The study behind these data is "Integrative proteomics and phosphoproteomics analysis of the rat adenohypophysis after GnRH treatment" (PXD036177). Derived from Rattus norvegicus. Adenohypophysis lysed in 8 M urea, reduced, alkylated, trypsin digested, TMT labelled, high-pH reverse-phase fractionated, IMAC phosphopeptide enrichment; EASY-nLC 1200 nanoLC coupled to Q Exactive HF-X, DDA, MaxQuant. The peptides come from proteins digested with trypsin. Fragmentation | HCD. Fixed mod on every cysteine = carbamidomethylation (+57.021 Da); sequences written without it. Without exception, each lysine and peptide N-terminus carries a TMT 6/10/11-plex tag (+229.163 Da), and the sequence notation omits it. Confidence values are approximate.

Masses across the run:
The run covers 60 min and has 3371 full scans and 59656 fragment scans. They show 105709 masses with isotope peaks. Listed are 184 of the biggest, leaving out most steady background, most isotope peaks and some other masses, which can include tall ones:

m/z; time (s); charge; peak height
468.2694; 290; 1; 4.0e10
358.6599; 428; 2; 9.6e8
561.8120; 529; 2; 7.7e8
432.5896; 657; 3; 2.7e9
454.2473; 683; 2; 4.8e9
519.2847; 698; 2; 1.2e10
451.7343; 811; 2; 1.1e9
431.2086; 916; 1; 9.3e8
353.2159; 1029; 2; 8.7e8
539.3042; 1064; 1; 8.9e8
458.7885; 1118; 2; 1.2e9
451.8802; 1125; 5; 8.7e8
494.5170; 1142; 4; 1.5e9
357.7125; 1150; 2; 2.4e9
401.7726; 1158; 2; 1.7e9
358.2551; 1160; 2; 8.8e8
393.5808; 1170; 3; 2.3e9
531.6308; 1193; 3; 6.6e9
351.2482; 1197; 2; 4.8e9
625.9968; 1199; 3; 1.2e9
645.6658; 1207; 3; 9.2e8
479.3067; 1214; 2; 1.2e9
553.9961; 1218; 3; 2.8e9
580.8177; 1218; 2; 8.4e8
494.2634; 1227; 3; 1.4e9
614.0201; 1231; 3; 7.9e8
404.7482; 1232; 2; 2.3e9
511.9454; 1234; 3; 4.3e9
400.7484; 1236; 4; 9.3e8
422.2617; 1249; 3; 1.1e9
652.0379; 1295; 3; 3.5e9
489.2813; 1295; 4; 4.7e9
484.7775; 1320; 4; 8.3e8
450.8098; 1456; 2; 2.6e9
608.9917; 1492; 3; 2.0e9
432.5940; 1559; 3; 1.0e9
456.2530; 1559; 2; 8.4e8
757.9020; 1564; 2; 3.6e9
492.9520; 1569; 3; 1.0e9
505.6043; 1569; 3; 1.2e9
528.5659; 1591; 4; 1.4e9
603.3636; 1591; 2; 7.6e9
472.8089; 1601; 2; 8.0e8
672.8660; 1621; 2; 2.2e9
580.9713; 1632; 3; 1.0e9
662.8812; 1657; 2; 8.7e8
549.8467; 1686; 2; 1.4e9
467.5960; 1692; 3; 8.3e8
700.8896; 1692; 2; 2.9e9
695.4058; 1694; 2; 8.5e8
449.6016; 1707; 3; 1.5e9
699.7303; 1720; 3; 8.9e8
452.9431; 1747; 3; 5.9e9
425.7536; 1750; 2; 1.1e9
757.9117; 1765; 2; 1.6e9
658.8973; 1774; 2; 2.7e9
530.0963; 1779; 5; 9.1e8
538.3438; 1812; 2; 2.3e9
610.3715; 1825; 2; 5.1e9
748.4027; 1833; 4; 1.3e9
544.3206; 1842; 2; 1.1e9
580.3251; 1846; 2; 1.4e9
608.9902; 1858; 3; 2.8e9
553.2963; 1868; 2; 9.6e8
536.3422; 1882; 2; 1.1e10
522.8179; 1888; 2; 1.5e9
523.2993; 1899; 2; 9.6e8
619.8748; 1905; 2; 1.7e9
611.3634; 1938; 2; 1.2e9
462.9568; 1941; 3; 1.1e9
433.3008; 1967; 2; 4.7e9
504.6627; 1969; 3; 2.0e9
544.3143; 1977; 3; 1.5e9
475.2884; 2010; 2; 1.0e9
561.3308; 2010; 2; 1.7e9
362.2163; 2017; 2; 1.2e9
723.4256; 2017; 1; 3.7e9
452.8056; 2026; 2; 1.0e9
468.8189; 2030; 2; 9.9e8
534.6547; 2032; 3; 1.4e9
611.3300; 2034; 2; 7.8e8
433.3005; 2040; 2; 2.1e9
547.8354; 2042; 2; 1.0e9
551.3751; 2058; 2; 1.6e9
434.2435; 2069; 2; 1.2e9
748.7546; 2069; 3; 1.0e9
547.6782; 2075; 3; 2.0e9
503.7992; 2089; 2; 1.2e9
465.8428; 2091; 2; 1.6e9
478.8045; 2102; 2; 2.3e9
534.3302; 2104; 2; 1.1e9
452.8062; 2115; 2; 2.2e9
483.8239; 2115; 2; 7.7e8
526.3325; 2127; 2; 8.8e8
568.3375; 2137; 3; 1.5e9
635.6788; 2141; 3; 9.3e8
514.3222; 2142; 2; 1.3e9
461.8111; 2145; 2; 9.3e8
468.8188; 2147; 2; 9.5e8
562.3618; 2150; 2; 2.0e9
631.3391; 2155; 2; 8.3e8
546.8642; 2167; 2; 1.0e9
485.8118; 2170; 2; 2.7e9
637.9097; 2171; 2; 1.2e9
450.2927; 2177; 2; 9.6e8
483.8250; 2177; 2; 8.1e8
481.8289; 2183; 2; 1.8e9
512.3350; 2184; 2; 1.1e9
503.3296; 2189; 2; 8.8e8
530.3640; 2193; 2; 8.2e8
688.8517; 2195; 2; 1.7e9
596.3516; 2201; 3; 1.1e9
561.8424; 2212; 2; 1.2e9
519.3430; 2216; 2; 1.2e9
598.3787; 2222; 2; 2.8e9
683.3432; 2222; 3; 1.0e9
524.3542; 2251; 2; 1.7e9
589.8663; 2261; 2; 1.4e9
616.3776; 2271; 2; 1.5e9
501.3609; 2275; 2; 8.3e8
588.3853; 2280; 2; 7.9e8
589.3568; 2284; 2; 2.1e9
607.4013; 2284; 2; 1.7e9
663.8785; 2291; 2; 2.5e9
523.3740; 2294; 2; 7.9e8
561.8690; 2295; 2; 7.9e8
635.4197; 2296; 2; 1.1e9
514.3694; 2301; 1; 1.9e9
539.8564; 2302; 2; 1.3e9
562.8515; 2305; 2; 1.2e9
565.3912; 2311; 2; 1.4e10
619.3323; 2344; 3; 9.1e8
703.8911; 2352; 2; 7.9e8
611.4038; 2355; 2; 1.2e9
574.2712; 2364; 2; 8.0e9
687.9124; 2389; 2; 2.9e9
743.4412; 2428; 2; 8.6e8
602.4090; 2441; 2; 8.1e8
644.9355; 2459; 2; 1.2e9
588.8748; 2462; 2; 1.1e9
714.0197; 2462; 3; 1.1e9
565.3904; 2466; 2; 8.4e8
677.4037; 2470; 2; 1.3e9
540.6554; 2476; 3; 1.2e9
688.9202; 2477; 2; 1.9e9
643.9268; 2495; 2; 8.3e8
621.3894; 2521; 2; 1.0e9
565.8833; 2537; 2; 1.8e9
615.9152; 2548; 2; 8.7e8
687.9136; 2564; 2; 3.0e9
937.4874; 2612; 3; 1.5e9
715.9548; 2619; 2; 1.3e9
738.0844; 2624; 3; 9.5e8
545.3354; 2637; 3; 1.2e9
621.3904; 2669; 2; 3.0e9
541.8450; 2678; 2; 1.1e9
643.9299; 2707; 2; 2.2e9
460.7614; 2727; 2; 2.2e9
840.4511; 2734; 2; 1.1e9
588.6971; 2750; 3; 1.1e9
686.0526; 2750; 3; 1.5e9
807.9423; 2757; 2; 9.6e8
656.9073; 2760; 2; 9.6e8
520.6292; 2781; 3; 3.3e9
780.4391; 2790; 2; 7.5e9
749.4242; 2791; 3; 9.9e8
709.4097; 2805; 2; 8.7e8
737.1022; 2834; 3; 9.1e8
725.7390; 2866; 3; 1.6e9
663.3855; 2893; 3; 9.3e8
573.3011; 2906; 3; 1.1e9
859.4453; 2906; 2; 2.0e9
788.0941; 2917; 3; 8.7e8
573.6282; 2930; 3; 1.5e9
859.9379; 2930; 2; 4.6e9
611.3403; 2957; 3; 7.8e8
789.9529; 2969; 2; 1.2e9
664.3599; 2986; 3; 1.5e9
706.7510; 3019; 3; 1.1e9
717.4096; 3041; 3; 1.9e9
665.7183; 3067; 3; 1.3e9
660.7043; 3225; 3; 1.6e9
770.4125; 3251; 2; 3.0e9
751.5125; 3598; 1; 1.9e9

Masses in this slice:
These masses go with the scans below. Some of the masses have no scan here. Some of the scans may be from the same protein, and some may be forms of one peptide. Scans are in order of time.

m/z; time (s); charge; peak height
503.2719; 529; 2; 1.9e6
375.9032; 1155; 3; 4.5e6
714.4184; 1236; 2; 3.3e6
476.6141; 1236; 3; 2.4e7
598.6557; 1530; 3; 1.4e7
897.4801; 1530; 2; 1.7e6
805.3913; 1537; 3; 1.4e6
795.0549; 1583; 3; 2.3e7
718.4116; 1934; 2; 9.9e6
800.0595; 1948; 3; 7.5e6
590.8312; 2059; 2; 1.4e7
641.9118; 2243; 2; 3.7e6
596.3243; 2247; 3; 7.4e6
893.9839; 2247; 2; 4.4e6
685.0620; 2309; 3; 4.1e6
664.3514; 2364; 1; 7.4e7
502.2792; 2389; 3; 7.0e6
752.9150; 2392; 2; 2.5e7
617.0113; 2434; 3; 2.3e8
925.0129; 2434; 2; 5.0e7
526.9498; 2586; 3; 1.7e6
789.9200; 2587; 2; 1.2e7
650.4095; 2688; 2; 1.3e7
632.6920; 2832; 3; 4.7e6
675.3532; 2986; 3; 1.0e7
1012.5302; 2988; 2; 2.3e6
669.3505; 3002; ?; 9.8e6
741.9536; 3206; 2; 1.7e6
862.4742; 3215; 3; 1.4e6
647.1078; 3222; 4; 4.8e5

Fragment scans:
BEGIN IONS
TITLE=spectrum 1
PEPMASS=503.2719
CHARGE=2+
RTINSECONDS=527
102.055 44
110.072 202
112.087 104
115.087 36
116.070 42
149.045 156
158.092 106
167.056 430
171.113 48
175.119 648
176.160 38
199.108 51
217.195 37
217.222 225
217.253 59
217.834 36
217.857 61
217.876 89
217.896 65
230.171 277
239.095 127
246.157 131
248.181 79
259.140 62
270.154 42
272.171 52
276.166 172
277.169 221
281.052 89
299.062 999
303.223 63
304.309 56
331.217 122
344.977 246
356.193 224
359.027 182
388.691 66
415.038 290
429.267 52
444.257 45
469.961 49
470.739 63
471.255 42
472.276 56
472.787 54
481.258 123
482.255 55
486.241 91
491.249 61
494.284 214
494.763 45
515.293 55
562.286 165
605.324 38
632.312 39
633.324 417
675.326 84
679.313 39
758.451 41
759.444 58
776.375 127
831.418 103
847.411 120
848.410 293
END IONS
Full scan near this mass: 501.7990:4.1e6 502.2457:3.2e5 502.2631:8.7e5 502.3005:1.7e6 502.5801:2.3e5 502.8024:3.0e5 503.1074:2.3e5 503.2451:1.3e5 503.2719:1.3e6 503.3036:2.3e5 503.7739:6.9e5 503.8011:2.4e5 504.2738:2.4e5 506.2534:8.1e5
Plausible peptides:
- TCAAPTR | high, 99%
Interpreted peaks: immonium R-NH3 112.087, y1-NH3 158.092, y1 175.119, cleaved tag 230.171, y2-NH3 259.140, y2 276.166, a1 303.223, b1 331.217, y3-NH3 356.193, y4 444.257, b2 491.249, p-NH3^2 494.763, y5 515.293, b3 562.286, a4 605.324, b4 633.324, y6 675.326, b6 831.418

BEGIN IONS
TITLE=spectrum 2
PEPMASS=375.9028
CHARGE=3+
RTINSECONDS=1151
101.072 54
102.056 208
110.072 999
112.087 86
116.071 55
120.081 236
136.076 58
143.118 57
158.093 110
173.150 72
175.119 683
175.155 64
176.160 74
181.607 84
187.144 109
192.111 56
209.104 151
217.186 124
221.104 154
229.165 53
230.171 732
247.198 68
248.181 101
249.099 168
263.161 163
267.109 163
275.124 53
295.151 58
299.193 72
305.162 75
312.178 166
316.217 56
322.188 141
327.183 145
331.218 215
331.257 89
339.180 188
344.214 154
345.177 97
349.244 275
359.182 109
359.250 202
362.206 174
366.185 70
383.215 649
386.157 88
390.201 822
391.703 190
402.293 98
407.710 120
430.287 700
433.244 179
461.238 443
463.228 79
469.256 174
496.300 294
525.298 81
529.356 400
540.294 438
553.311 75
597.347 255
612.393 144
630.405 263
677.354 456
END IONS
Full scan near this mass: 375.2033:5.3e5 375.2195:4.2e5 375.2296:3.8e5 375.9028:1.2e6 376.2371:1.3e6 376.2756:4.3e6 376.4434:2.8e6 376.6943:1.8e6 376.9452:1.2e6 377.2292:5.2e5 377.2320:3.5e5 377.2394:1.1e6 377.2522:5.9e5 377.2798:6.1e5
Plausible peptides:
- TVVTIAHR | high, 99%
Interpreted peaks: immonium H 110.072, immonium R-NH3 112.087, y1-NH3 158.093, y1 175.119, y3^2 192.111, cleaved tag 230.171, y2-NH3 295.151, y2 312.178, internal-IAH 322.188, b1 331.218, y3-NH3 366.185, y3 383.215, a2 402.293, b2 430.287, y4 496.300, b3 529.356, y5 597.347, b4-H2O 612.393, b4 630.405

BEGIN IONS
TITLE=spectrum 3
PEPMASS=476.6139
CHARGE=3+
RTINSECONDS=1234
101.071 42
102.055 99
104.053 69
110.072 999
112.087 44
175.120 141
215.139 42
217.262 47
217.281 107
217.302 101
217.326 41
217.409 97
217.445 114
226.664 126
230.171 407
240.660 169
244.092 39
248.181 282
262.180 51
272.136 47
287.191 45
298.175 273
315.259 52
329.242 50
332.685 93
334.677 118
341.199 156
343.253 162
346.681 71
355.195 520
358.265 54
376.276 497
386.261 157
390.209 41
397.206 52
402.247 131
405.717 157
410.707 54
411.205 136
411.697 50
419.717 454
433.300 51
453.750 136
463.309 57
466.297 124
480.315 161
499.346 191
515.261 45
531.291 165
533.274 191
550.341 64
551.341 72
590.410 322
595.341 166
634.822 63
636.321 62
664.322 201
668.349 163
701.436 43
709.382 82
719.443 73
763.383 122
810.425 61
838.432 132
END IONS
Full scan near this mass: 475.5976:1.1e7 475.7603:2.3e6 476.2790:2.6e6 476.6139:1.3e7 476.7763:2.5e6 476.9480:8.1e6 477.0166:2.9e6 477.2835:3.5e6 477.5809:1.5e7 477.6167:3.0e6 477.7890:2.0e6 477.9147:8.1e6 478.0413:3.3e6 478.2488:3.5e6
Plausible peptides:
- LHDNEITK | high, 99%
Interpreted peaks: immonium E 102.055, immonium H 110.072, internal-IT 215.139, cleaved tag 230.171, b2^2 240.660, internal-NE 244.092, y3-NH3^2 287.191, b3^2 298.175, a1 315.259, b1 343.253, b4-NH3^2 346.681, b4^2 355.195, y1-H2O 358.265, y1 376.276, b5-H2O^2 410.707, b5-NH3^2 411.205, b5^2 419.717, b2 480.315, y3 590.410, b3 595.341, y4-H2O 701.436, b4 709.382, y4 719.443, b5 838.432
Apparently also in the isolation window: DTSMVHELNR (3+, m/z 477.58): y1 175.120, y3 402.247, y4 531.291, b3 533.274, b4 664.322, y5 668.349, b5 763.383

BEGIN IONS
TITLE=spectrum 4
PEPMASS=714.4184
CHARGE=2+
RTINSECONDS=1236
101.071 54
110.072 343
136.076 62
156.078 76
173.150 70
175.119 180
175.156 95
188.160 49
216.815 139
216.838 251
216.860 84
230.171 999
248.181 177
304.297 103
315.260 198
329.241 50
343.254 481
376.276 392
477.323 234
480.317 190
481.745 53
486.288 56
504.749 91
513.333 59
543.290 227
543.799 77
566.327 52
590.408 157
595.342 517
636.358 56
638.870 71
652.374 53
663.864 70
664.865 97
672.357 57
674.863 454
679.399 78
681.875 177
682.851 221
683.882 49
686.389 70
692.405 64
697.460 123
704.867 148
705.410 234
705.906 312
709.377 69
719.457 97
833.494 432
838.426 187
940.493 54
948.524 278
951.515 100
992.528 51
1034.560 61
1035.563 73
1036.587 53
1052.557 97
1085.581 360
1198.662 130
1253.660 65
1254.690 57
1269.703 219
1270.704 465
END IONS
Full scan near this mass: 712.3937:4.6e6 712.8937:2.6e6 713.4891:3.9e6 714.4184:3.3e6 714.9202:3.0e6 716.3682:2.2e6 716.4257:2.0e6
Same neutral mass as scan 3, in a different charge state and at about the same time. Recurring here: scan 3's b1, b2, b3, b4, b5, y1, y3 and y4.
Plausible peptides:
- LHDNEITK | high, 99%
Interpreted peaks: immonium H 110.072, cleaved tag 230.171, a1 315.260, b1 343.254, y1 376.276, y2 477.323, b2 480.317, y7^2 543.290, y3 590.408, b3 595.342, p-H2O^2 705.410, p-NH3^2 705.906, b4 709.377, y4 719.457, y5 833.494, b5 838.426, y6 948.524, b6 951.515, b7 1052.557, y7 1085.581

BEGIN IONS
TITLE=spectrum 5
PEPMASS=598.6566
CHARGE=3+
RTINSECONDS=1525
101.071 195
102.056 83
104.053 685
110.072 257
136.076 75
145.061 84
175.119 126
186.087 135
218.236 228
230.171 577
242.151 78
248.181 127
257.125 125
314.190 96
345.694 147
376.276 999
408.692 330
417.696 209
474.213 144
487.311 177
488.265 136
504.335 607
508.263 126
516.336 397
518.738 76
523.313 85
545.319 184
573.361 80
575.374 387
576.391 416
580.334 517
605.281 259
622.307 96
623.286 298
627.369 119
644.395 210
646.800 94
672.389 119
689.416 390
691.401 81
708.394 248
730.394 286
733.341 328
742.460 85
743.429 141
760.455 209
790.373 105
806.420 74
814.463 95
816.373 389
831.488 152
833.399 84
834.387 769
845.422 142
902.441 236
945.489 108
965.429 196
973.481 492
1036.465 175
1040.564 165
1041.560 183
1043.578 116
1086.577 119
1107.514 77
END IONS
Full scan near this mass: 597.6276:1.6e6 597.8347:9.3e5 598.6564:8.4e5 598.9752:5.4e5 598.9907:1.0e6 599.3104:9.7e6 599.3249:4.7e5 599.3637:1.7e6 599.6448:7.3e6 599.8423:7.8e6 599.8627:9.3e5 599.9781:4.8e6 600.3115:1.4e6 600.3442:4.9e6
Plausible peptides:
- NSGIEN[Deamidated]GALQGM[Oxidation]K | high, 99%
Interpreted peaks: immonium Q 101.071, immonium E 102.056, immonium M 104.053, cleaved tag 230.171, internal-GAL 242.151, y1 376.276, b3 488.265, y3-CH4SO 516.336, y2 523.313, y3 580.334, y4-CH4SO 644.395, y4 708.394, b5 730.394, b6 845.422, b7 902.441, a8 945.489, b8 973.481

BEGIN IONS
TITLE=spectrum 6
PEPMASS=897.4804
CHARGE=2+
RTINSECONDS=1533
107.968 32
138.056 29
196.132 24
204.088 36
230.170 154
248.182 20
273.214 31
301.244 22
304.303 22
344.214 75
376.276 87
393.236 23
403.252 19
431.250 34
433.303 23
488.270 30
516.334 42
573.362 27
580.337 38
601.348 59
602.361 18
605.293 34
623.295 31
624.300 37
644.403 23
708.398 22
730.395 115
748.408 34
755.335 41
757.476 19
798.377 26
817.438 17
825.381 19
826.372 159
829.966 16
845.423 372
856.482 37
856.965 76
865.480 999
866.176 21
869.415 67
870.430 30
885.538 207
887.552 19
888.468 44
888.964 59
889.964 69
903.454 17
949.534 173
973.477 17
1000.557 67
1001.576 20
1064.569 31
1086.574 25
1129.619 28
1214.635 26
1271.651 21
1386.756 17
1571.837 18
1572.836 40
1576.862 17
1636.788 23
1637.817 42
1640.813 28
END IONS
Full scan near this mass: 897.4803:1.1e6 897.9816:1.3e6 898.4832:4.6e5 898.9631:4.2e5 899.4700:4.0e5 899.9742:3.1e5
Same neutral mass as scan 5, at another charge and at about the same time. Recurring here: that scan's b3, b5, b6, b8, y1, y3 and y4.
Plausible peptides:
- NSGIEN[Deamidated]GALQGM[Oxidation]K | high, 99%
Interpreted peaks: cleaved tag 230.170, b1 344.214, y1 376.276, a2 403.252, b2 431.250, b3 488.270, y3-CH4SO 516.334, a4 573.362, y3 580.337, b4 601.348, y4 708.398, b5 730.395, b6 845.423, p-CH4SO^2 865.480, y7-CH4SO 885.538, p-H2O^2 888.468, p-NH3^2 888.964, y7 949.534, b8 973.477, y8 1064.569, b9 1086.574, y9-CH4SO 1129.619, b10 1214.635, b11 1271.651, y12-CH4SO 1386.756

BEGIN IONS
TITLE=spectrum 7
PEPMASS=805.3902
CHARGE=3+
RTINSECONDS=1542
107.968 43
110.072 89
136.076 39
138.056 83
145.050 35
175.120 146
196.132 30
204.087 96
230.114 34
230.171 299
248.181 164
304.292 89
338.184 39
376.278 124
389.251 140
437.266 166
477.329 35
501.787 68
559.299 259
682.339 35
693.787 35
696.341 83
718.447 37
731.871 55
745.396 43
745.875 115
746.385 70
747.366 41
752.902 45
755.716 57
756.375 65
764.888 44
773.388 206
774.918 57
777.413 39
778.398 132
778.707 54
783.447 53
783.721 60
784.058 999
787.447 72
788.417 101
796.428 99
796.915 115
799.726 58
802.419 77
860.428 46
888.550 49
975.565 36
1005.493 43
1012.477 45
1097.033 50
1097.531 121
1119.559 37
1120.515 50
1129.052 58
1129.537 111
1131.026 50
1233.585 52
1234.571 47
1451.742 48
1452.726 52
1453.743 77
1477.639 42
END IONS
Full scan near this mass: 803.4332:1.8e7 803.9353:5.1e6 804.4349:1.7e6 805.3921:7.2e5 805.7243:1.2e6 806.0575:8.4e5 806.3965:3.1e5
Plausible peptides:
- GNKDEDNCVICM[Oxidation]DTIR | high, 99%
Interpreted peaks: y1 175.120, cleaved tag 230.171, y3 389.251, b4^2 437.266, b5^2 501.787, b6^2 559.299, b8^2 696.341, b9^2 745.875, p-CH4SO^3 784.058, p-NH3^3 799.726, b10^2 802.419, y8-H2O 1005.493, b15^2 1120.515, y10-CH4SO 1233.585

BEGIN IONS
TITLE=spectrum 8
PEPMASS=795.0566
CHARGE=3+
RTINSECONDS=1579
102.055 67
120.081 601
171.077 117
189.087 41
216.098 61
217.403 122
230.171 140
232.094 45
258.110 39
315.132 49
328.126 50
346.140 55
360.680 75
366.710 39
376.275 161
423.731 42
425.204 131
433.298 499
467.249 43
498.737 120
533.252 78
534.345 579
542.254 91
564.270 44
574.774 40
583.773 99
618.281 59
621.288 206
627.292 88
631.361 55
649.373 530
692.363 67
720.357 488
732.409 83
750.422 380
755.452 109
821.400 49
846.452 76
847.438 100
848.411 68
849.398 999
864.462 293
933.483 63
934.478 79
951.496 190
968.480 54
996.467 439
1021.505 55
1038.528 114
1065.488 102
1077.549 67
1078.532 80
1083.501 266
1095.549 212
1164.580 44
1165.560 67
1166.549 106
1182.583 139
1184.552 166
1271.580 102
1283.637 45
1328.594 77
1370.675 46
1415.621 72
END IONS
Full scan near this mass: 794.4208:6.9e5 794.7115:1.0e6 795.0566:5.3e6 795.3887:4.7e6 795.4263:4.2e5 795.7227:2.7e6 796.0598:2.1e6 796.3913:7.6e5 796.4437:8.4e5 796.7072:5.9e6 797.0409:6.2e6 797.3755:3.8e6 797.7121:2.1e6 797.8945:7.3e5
Plausible peptides:
- MSGGGTETPVACEAAQ[Deamidated]GGGGK selected as M+2 | very low, 15%
- MSGGGTETPVACEAAQGGGGK selected as M+3 | very low, 10%
- M[Oxidation]DLEDLQEPDSLDMEK selected as M+1 | very low, 5%
- other | medium, 70%
Interpreted peaks, taking the likeliest candidate: immonium E 102.055, internal-GGT 216.098, cleaved tag 230.171, internal-AQ[Deamidated]G 258.110, internal-AQ[Deamidated]GG 315.132, y1 376.275, y2 433.298, a6 692.363, b6 720.357, a7 821.400, b7 849.398

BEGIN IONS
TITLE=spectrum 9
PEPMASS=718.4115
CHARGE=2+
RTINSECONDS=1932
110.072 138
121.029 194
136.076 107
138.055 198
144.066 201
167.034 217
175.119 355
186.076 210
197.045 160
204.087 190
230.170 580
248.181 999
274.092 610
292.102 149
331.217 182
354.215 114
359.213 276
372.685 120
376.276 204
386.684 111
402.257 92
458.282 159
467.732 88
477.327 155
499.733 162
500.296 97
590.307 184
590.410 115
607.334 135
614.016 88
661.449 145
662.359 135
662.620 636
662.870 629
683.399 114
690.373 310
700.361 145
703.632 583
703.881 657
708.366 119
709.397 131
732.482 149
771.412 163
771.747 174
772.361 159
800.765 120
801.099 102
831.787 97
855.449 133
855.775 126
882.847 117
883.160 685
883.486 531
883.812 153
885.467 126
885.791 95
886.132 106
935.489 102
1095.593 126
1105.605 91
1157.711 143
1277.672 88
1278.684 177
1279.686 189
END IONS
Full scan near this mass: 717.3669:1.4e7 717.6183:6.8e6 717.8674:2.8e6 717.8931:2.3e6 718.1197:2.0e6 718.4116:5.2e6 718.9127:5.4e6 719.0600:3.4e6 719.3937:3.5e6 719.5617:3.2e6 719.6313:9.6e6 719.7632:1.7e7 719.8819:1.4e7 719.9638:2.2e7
Plausible peptides:
- TAVSLYSNPVR | low, 50%
- other | low, 50%
Interpreted peaks: immonium Y 136.076, y1 175.119, cleaved tag 230.170, b1 331.217, y3-NH3 354.215, b2 402.257, p-H2O^2 709.397, y8 935.489, y10 1105.605

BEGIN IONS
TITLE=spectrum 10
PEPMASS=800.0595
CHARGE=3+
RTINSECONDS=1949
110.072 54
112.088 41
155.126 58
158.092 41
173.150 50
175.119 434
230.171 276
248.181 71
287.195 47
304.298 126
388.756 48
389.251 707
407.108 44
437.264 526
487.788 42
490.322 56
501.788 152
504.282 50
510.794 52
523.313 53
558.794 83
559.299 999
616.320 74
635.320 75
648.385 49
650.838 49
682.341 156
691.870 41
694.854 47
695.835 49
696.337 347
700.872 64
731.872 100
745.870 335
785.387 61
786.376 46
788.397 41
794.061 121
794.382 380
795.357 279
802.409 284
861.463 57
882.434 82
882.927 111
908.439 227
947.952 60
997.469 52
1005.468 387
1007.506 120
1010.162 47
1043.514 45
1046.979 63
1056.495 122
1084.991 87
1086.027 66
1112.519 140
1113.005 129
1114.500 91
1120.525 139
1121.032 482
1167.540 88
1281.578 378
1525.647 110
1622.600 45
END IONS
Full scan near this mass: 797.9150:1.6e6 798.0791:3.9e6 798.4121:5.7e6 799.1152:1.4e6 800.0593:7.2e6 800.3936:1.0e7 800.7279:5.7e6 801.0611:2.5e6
Compared with scan 7, the neutral mass is about 15.99 Da lighter. The peaks in common include that scan's b4^2, b5^2, b6^2, b8^2, b9^2, b10^2, y1 and y3. Moved by the same mass, divided by the ion's charge: scan 7's b15^2 to 1112.519.
Plausible peptides:
- GNKDEDNCVICMDTIR | high, 99%
Interpreted peaks: immonium R-NH3 112.088, y1-NH3 158.092, y1 175.119, cleaved tag 230.171, b1 287.195, y3 389.251, internal-CMD 407.108, b4^2 437.264, b5^2 501.788, y4 504.282, b6^2 559.299, b7^2 616.320, y5 635.320, b8^2 696.337, b9^2 745.870, p-H2O^3 794.061, p-NH3^3 794.382, y6 795.357, b10^2 802.409, b11^2 882.434, y7 908.439, b12^2 947.952, b13^2 1005.468, y8 1007.506, b14-H2O^2 1046.979, y15^2 1056.495, b15^2 1112.519, y9 1167.540, y10 1281.578, y12 1525.647

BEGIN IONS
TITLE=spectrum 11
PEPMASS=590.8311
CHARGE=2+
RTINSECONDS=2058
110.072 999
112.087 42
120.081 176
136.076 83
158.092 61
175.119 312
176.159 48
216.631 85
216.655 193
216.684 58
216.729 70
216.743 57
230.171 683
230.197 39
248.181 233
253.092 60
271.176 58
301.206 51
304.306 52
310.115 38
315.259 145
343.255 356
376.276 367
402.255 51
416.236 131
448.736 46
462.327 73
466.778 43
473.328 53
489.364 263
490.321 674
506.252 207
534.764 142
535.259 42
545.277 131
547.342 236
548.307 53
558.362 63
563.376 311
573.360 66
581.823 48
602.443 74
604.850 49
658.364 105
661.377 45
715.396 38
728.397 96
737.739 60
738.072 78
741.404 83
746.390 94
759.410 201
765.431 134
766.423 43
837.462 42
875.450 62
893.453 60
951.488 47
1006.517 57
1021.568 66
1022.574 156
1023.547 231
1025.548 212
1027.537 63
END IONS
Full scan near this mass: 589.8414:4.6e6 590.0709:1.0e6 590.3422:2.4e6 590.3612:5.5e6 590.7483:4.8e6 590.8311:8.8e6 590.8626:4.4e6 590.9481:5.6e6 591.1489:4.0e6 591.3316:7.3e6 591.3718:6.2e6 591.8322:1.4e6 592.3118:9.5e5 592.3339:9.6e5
Plausible peptides:
- ADAATSFLR | fairly high, 90%
Interpreted peaks: immonium R-NH3 112.087, immonium F 120.081, y1-NH3 158.092, y1 175.119, cleaved tag 230.171, y2-NH3 271.176, b1 301.206, b2 416.236, p-H2O^2 581.823, b6 746.390, y7 765.431, b7-H2O 875.450, b7 893.453

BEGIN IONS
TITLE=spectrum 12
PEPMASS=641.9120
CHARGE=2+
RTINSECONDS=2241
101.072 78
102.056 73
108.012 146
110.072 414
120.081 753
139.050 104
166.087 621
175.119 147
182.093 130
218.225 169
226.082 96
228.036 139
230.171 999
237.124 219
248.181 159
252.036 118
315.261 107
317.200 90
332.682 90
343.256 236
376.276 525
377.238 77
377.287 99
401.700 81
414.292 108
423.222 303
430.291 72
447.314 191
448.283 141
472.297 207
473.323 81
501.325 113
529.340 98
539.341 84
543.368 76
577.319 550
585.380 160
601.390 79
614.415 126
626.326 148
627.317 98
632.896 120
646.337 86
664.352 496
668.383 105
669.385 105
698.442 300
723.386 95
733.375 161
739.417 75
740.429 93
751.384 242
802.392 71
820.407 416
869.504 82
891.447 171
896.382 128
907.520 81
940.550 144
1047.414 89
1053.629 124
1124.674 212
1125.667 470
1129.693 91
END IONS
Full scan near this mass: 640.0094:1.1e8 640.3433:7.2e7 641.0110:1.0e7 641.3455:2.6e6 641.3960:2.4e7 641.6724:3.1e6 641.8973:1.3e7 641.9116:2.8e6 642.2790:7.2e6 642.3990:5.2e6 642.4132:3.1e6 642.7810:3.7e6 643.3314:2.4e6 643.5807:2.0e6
Plausible peptides:
- LELPPGAK | high, 99%
Interpreted peaks: immonium E 102.056, cleaved tag 230.171, a1 315.261, b1 343.256, y1 376.276, y2-NH3 430.291, y2 447.314, b2 472.297, b3 585.380, y4 601.390, y5 698.442

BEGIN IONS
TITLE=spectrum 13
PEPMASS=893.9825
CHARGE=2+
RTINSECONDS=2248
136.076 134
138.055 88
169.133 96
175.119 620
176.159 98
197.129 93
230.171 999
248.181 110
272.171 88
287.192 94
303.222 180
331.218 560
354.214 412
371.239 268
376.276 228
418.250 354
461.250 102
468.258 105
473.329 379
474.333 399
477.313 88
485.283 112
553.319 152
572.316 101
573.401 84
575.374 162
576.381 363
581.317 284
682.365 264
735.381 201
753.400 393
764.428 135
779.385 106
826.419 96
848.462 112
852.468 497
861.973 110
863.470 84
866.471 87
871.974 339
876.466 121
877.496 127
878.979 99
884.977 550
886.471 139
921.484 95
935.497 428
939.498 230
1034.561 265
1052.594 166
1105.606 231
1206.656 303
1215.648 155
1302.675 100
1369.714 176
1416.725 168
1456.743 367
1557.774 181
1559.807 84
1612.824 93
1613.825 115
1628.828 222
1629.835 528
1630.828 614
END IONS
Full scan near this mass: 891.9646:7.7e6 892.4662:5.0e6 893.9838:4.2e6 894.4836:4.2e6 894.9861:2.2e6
Plausible peptides:
- TSYTAVSLYSNPVR | high, 99%
Interpreted peaks: immonium Y 136.076, internal-PV-CO 169.133, y1 175.119, internal-PV 197.129, cleaved tag 230.171, a1 303.222, b1 331.218, y3-NH3 354.214, y3 371.239, b2 418.250, y8^2 468.258, y4 485.283, a3 553.319, y5 572.316, b3 581.317, b4 682.365, y6 735.381, b5 753.400, y7 848.462, b6 852.468, p-H2O^2 884.977, b7-H2O 921.484, y8 935.497, b7 939.498, y9 1034.561, b8 1052.594, y10 1105.606, y11 1206.656, b9 1215.648, b10 1302.675, y12 1369.714, b11 1416.725, y13 1456.743, b13 1612.824, b13 isotope 1613.825

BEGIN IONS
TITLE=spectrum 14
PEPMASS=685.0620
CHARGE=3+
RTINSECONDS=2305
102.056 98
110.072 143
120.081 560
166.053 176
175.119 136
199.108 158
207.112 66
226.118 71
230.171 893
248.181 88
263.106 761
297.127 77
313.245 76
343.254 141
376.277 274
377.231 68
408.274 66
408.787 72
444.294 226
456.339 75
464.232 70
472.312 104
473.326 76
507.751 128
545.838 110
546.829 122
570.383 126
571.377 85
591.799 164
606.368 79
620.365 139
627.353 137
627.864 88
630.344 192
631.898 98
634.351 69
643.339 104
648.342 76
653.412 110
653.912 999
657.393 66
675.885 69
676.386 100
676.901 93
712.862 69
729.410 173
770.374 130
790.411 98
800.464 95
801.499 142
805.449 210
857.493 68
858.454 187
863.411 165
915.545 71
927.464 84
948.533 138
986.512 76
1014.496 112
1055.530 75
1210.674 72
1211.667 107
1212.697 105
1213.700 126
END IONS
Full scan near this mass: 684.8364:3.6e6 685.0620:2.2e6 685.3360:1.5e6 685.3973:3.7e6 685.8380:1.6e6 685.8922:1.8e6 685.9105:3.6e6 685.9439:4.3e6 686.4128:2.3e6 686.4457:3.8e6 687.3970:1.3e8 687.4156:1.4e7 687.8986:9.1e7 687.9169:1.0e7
Plausible peptides:
- EVKPPEDLQDLGVR | fairly high, 90%
Interpreted peaks: immonium E 102.056, y1 175.119, cleaved tag 230.171, b3^2 408.274, y4 444.294, y7 800.464, b10^2 805.449

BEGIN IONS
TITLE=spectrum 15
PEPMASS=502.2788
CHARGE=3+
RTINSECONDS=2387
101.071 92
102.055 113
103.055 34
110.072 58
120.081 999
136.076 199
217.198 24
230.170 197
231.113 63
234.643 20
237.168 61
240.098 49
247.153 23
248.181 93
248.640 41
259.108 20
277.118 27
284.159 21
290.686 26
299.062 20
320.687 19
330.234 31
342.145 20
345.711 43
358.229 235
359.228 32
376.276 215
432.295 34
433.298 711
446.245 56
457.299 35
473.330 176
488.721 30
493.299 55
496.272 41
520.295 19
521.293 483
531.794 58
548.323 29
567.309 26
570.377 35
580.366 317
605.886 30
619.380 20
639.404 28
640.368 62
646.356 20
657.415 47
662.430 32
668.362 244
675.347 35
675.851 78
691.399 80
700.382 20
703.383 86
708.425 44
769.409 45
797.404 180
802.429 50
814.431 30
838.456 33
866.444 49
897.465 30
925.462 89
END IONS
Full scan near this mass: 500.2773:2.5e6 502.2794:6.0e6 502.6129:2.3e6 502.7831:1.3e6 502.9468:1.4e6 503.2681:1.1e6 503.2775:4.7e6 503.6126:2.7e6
Plausible peptides:
- QYFEQFGK | high, 99%
Interpreted peaks: immonium Q 101.071, immonium E 102.055, immonium F 120.081, immonium Y 136.076, cleaved tag 230.170, internal-FE-H2O 259.108, internal-FE 277.118, y3^2 290.686, a1 330.234, b1 358.229, y1 376.276, y2 433.298, a2 493.299, p-H2O^3 496.272, b2 521.293, y3 580.366, a3 640.368, b3 668.362, y4-NH3 691.399, y4 708.425, a4 769.409, b4 797.404, a5 897.465, b5 925.462

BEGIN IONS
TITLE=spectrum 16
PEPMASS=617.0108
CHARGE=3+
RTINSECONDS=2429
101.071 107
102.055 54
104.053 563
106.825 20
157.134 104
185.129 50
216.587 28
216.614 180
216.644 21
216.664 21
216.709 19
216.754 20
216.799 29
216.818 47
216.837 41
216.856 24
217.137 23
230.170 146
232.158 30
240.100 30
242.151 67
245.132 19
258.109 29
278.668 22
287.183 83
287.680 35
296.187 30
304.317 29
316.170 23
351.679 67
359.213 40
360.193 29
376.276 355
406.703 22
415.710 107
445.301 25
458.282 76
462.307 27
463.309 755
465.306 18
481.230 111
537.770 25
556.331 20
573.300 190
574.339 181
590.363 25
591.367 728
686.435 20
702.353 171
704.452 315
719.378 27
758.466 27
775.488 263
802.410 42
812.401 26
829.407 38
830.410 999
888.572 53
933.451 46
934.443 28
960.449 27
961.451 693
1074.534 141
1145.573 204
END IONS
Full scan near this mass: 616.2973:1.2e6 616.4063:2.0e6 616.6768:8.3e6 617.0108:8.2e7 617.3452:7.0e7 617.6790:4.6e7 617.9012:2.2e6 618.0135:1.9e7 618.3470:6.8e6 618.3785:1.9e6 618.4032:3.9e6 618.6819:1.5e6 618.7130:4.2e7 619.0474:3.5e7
Plausible peptides:
- EVDEQMLAIQSK | high, 99%
Interpreted peaks: immonium Q 101.071, immonium E 102.055, immonium M 104.053, internal-LA-CO 157.134, internal-LA 185.129, internal-ML-CO 217.137, cleaved tag 230.170, y2^2 232.158, internal-EQ-H2O 240.100, internal-IQ 242.151, internal-ML 245.132, internal-EQ 258.109, y3-H2O^2 287.183, y3^2 296.187, internal-MLA 316.170, b1 359.213, y1 376.276, y2-H2O 445.301, b2 458.282, y2 463.309, y8^2 574.339, y3 591.367, y4-H2O 686.435, b4 702.353, y4 704.452, y5-NH3 758.466, y5 775.488, a5 802.410, b5-H2O 812.401, b5 830.410, y6 888.572, a6 933.451, b6 961.451, b7 1074.534, b8 1145.573

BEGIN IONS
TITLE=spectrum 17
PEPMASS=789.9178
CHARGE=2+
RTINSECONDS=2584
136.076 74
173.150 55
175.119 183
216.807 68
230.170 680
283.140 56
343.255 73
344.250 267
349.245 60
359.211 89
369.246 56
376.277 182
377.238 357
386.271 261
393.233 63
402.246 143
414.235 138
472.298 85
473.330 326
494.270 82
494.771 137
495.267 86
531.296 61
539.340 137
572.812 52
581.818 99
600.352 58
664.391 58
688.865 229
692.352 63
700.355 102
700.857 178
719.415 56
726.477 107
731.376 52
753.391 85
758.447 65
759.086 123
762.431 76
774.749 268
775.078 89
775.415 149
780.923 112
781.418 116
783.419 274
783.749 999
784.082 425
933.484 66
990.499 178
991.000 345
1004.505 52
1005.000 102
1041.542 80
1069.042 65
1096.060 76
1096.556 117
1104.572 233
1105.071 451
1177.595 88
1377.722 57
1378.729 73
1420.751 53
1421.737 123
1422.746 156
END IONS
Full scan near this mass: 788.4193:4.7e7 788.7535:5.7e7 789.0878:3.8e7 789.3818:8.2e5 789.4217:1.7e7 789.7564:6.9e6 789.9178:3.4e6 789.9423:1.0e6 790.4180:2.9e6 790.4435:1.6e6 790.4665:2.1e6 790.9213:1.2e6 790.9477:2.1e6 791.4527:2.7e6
Plausible peptides:
- ELQFSVEDINR | fairly high, 90%
Interpreted peaks: y1 175.119, cleaved tag 230.170, b1 359.211, y3 402.246, b2 472.298, b3 600.352, p-H2O^2 780.923, p-H2O^2 isotope 781.418, b8 1177.595

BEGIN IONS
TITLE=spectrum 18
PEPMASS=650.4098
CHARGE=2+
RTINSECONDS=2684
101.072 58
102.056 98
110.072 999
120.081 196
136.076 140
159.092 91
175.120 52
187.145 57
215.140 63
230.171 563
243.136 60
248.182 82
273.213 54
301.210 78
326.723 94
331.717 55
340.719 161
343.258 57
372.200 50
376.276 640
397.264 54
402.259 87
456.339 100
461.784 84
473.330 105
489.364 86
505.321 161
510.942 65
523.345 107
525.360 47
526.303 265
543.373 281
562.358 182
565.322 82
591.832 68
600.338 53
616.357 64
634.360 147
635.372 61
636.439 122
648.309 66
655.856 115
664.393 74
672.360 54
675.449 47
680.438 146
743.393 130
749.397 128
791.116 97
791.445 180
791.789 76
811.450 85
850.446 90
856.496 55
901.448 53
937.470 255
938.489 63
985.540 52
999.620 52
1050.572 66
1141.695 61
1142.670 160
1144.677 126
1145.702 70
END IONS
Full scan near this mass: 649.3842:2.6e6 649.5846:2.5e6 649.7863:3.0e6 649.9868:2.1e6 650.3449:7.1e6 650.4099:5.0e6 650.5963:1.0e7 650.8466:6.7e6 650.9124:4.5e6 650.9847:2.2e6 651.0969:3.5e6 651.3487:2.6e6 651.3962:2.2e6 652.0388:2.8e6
Plausible peptides:
- ATYVFLK | high, 99%
Interpreted peaks: immonium F 120.081, immonium Y 136.076, cleaved tag 230.171, a1 273.213, b1 301.210, y1 376.276, b2 402.259, y2 489.364, b3 565.322, y3 636.439, b4 664.393, b5 811.450, y6 999.620

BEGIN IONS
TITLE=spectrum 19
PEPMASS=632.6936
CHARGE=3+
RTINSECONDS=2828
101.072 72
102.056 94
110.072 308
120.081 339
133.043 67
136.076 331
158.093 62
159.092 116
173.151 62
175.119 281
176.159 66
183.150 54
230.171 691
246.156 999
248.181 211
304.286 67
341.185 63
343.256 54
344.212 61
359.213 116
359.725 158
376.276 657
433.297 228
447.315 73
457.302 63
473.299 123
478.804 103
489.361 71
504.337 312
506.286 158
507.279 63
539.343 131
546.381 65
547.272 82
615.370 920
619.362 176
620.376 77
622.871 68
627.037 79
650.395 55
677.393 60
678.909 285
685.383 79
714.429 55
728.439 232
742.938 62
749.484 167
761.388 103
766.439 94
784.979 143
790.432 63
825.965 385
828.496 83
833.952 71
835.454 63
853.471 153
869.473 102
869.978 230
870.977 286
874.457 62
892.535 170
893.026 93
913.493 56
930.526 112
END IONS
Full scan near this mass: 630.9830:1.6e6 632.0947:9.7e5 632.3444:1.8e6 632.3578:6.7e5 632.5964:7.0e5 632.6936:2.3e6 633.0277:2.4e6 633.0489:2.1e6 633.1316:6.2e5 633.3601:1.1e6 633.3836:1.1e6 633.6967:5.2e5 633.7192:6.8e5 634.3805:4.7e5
Plausible peptides:
- EFLFSLPDKDAR | high, 99%
Interpreted peaks: immonium E 102.056, immonium F 120.081, y1-NH3 158.093, y1 175.119, cleaved tag 230.171, y2 246.156, b1 359.213, y4^2 359.725, b2 506.286, b3 619.362, b4 766.439, b10^2 825.965, b5-H2O 835.454, b5 853.471, y6-NH3 913.493, y6 930.526

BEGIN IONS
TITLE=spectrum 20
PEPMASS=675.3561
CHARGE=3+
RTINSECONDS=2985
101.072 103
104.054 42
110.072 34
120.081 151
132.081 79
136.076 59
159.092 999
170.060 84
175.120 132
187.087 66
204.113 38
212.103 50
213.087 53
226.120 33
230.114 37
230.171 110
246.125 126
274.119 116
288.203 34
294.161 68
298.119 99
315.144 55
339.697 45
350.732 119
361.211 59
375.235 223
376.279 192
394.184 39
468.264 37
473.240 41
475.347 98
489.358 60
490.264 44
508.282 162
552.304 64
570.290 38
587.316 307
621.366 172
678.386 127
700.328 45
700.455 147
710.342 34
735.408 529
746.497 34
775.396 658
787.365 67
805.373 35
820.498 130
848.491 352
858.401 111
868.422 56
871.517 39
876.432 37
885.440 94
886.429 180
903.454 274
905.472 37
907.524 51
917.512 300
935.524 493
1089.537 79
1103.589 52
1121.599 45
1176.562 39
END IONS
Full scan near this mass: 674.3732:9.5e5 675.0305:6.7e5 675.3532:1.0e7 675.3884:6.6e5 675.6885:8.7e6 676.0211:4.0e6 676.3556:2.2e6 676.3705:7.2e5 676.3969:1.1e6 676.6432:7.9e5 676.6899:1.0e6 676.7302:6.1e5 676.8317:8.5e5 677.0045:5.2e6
Plausible peptides:
- MFIGGLSWQTSPDSLR | high, 99%
Interpreted peaks: immonium Q 101.072, immonium M 104.054, immonium F 120.081, immonium W 159.092, y1 175.120, internal-QT-H2O 212.103, internal-PD 213.087, internal-QT 230.114, cleaved tag 230.171, internal-SW-CO 246.125, internal-SW 274.119, y2 288.203, y5^2 294.161, internal-WQ 315.144, b1 361.211, y3 375.235, y4-NH3 473.240, y4 490.264, b2 508.282, y5-NH3 570.290, y5 587.316, b3 621.366, b4 678.386, b5 735.408, y7 775.396, a6 820.498, b6 848.491, y8-H2O 885.440, y8-NH3 886.429, y8 903.454, a7 907.524, b7-H2O 917.512, b7 935.524, y9 1089.537, b8-H2O 1103.589, b8 1121.599, y10 1176.562

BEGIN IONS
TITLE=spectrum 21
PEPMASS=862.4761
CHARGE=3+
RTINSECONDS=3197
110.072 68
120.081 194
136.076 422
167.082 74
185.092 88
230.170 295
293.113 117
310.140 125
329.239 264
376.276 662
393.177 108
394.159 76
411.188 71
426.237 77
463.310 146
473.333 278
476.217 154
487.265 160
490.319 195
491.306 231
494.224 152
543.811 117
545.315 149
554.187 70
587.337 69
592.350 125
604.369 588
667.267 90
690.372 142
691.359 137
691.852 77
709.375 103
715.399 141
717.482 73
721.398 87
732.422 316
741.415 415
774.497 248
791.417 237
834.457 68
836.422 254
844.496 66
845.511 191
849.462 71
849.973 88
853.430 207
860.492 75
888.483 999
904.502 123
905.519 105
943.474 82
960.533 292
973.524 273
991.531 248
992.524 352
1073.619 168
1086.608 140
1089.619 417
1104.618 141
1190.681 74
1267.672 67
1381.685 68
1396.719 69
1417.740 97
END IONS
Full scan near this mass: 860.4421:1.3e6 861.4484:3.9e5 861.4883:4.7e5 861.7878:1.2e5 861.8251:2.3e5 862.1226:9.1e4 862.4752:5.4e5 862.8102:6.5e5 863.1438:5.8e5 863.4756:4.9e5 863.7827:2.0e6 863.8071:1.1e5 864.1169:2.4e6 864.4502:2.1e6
Plausible peptides:
- VPWEFPPDTTLLDLQNNK | high, 99%
Interpreted peaks: immonium F 120.081, cleaved tag 230.170, internal-PPD 310.140, b1 329.239, y1 376.276, internal-PPDT 411.188, y2 490.319, y3-NH3 587.337, y4-NH3 715.399, y4 732.422, b4 741.415, y5 845.511, y13^2 849.462, a5 860.492, b5 888.483, y6 960.533, y7 1073.619

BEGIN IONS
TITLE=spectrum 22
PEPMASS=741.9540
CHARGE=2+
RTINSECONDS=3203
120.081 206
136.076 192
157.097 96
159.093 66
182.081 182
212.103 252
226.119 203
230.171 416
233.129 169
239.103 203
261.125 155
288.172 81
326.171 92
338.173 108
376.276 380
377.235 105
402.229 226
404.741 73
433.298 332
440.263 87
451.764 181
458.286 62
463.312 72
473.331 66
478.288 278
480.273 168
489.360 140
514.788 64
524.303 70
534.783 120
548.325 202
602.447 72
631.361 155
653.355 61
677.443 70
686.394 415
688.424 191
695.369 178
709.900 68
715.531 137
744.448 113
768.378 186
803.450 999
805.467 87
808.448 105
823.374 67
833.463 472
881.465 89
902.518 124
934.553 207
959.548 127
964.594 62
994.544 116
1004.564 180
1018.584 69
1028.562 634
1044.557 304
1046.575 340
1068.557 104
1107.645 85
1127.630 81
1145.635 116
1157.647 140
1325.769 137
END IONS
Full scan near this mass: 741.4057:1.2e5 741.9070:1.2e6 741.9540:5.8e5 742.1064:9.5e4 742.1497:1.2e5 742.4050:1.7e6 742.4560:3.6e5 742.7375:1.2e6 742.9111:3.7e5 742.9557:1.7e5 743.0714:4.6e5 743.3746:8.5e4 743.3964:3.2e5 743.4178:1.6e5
Plausible peptides:
- FFEDLILK | fairly high, 90%
Interpreted peaks: immonium F 120.081, cleaved tag 230.171, y1 376.276, b1 377.235, y2 489.360, b2 524.303, y3 602.447, b3 653.355, y4 715.531, b4 768.378, b5 881.465, b6 994.544, b7 1107.645

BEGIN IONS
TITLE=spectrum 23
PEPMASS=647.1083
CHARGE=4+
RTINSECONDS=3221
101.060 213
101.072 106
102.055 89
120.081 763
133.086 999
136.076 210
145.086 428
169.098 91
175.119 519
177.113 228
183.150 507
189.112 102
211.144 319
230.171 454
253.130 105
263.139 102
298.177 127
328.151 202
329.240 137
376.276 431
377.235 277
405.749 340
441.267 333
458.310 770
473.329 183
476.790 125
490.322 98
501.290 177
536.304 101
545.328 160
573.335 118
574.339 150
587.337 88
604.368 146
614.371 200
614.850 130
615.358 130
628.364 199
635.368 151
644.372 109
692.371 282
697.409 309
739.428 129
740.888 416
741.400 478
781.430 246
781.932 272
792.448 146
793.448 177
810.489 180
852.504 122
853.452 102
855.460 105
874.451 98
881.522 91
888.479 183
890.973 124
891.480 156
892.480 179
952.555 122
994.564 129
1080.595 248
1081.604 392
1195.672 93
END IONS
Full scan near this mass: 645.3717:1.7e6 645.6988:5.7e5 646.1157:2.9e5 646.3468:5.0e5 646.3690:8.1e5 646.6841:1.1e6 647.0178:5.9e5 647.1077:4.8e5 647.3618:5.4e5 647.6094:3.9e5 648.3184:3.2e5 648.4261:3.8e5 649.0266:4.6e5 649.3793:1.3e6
The same neutral mass as scan 21, in a different charge state and at about the same time. The peaks in common include that scan's b1, b4, b5, y1 and y2.
Plausible peptides:
- VPWEFPPDTTLLDLQNNK | fairly high, 90%
Interpreted peaks: immonium Q 101.072, immonium E 102.055, immonium F 120.081, cleaved tag 230.171, b1 329.240, y1 376.276, y2 490.322, y3-NH3 587.337, y3 604.368, y9-H2O^2 635.368, y9^2 644.372, b4 741.400, b5 888.479

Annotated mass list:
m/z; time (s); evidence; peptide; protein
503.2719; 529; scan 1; TCAAPTR; Ank1
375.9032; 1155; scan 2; TVVTIAHR; Abcc8 (or a close relative)
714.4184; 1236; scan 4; LHDNEITK; Dcn
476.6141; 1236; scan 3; LHDNEITK; Dcn
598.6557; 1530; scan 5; NSGIEN[Deamidated]GALQGM[Oxidation]K; Dcn
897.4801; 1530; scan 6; NSGIEN[Deamidated]GALQGM[Oxidation]K; Dcn
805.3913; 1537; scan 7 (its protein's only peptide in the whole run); GNKDEDNCVICM[Oxidation]DTIR; Dtx3l (rests on one peptide)
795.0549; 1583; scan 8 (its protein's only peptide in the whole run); MSGGGTETPVACEAAQ[Deamidated]GGGGK selected as M+2 (only a guess); Bloc1s5, if the peptide is right (rests on one peptide)
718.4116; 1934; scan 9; TAVSLYSNPVR (uncertain); Dcn, if the peptide is right
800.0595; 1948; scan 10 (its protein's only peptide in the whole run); GNKDEDNCVICMDTIR; Dtx3l (rests on one peptide)
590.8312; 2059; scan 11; ADAATSFLR; Ank1
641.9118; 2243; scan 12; LELPPGAK; Nhlrc2
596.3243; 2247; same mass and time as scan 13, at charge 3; TSYTAVSLYSNPVR; Dcn
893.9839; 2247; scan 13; TSYTAVSLYSNPVR; Dcn
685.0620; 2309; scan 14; EVKPPEDLQDLGVR; Abcc8
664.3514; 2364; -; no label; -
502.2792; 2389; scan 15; QYFEQFGK; Msi2
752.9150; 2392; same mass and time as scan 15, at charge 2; QYFEQFGK; Msi2
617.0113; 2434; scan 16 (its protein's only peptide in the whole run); EVDEQMLAIQSK; Tubb3 (rests on one peptide)
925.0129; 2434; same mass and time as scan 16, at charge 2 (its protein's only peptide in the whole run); EVDEQMLAIQSK; Tubb3 (rests on one peptide)
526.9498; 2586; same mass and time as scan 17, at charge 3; ELQFSVEDINR; Ank1
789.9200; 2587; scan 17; ELQFSVEDINR; Ank1
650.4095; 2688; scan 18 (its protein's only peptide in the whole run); ATYVFLK; Ttc39b (rests on one peptide)
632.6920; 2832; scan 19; EFLFSLPDKDAR; Atad2
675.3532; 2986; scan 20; MFIGGLSWQTSPDSLR; Msi2
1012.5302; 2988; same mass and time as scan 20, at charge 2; MFIGGLSWQTSPDSLR; Msi2
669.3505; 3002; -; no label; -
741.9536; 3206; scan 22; FFEDLILK; Atad2
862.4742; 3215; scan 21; VPWEFPPDTTLLDLQNNK; Dcn
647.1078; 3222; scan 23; VPWEFPPDTTLLDLQNNK; Dcn

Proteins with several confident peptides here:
- Scans 1, 11 and 17: 3 peptides of Ankyrin 1 (Ank1, A0A8I5ZJ94). These scans cover residues 43-51, 983-989 and 1465-1475 of its 1908 residues.
- Scans 2 and 14: 2 peptides of ATP-binding cassette sub-family C member 8 (Abcc8, Q09429). These scans cover residues 203-216 and 1532-1539 of its 1582 residues. 1 of the peptides could also come from a close relative.
- Scans 3, 4, 5, 6, 13, 21 and 23: 4 peptides of Decorin (Dcn, Q01129). These scans cover residues 70-87, 152-159, 183-195 and 317-330 of its 354 residues. Scan 9 may belong here too.
- Scans 15 and 20: 2 peptides of Musashi RNA-binding protein 2 (Msi2, A0A8I6GG20). These scans cover residues 23-38 and 128-135 of its 354 residues.
- Scans 19 and 22: 2 peptides of ATPase family AAA domain-containing protein 2 (Atad2, A0A8I5ZNS1). These scans cover residues 578-589 and 917-924 of its 1373 residues.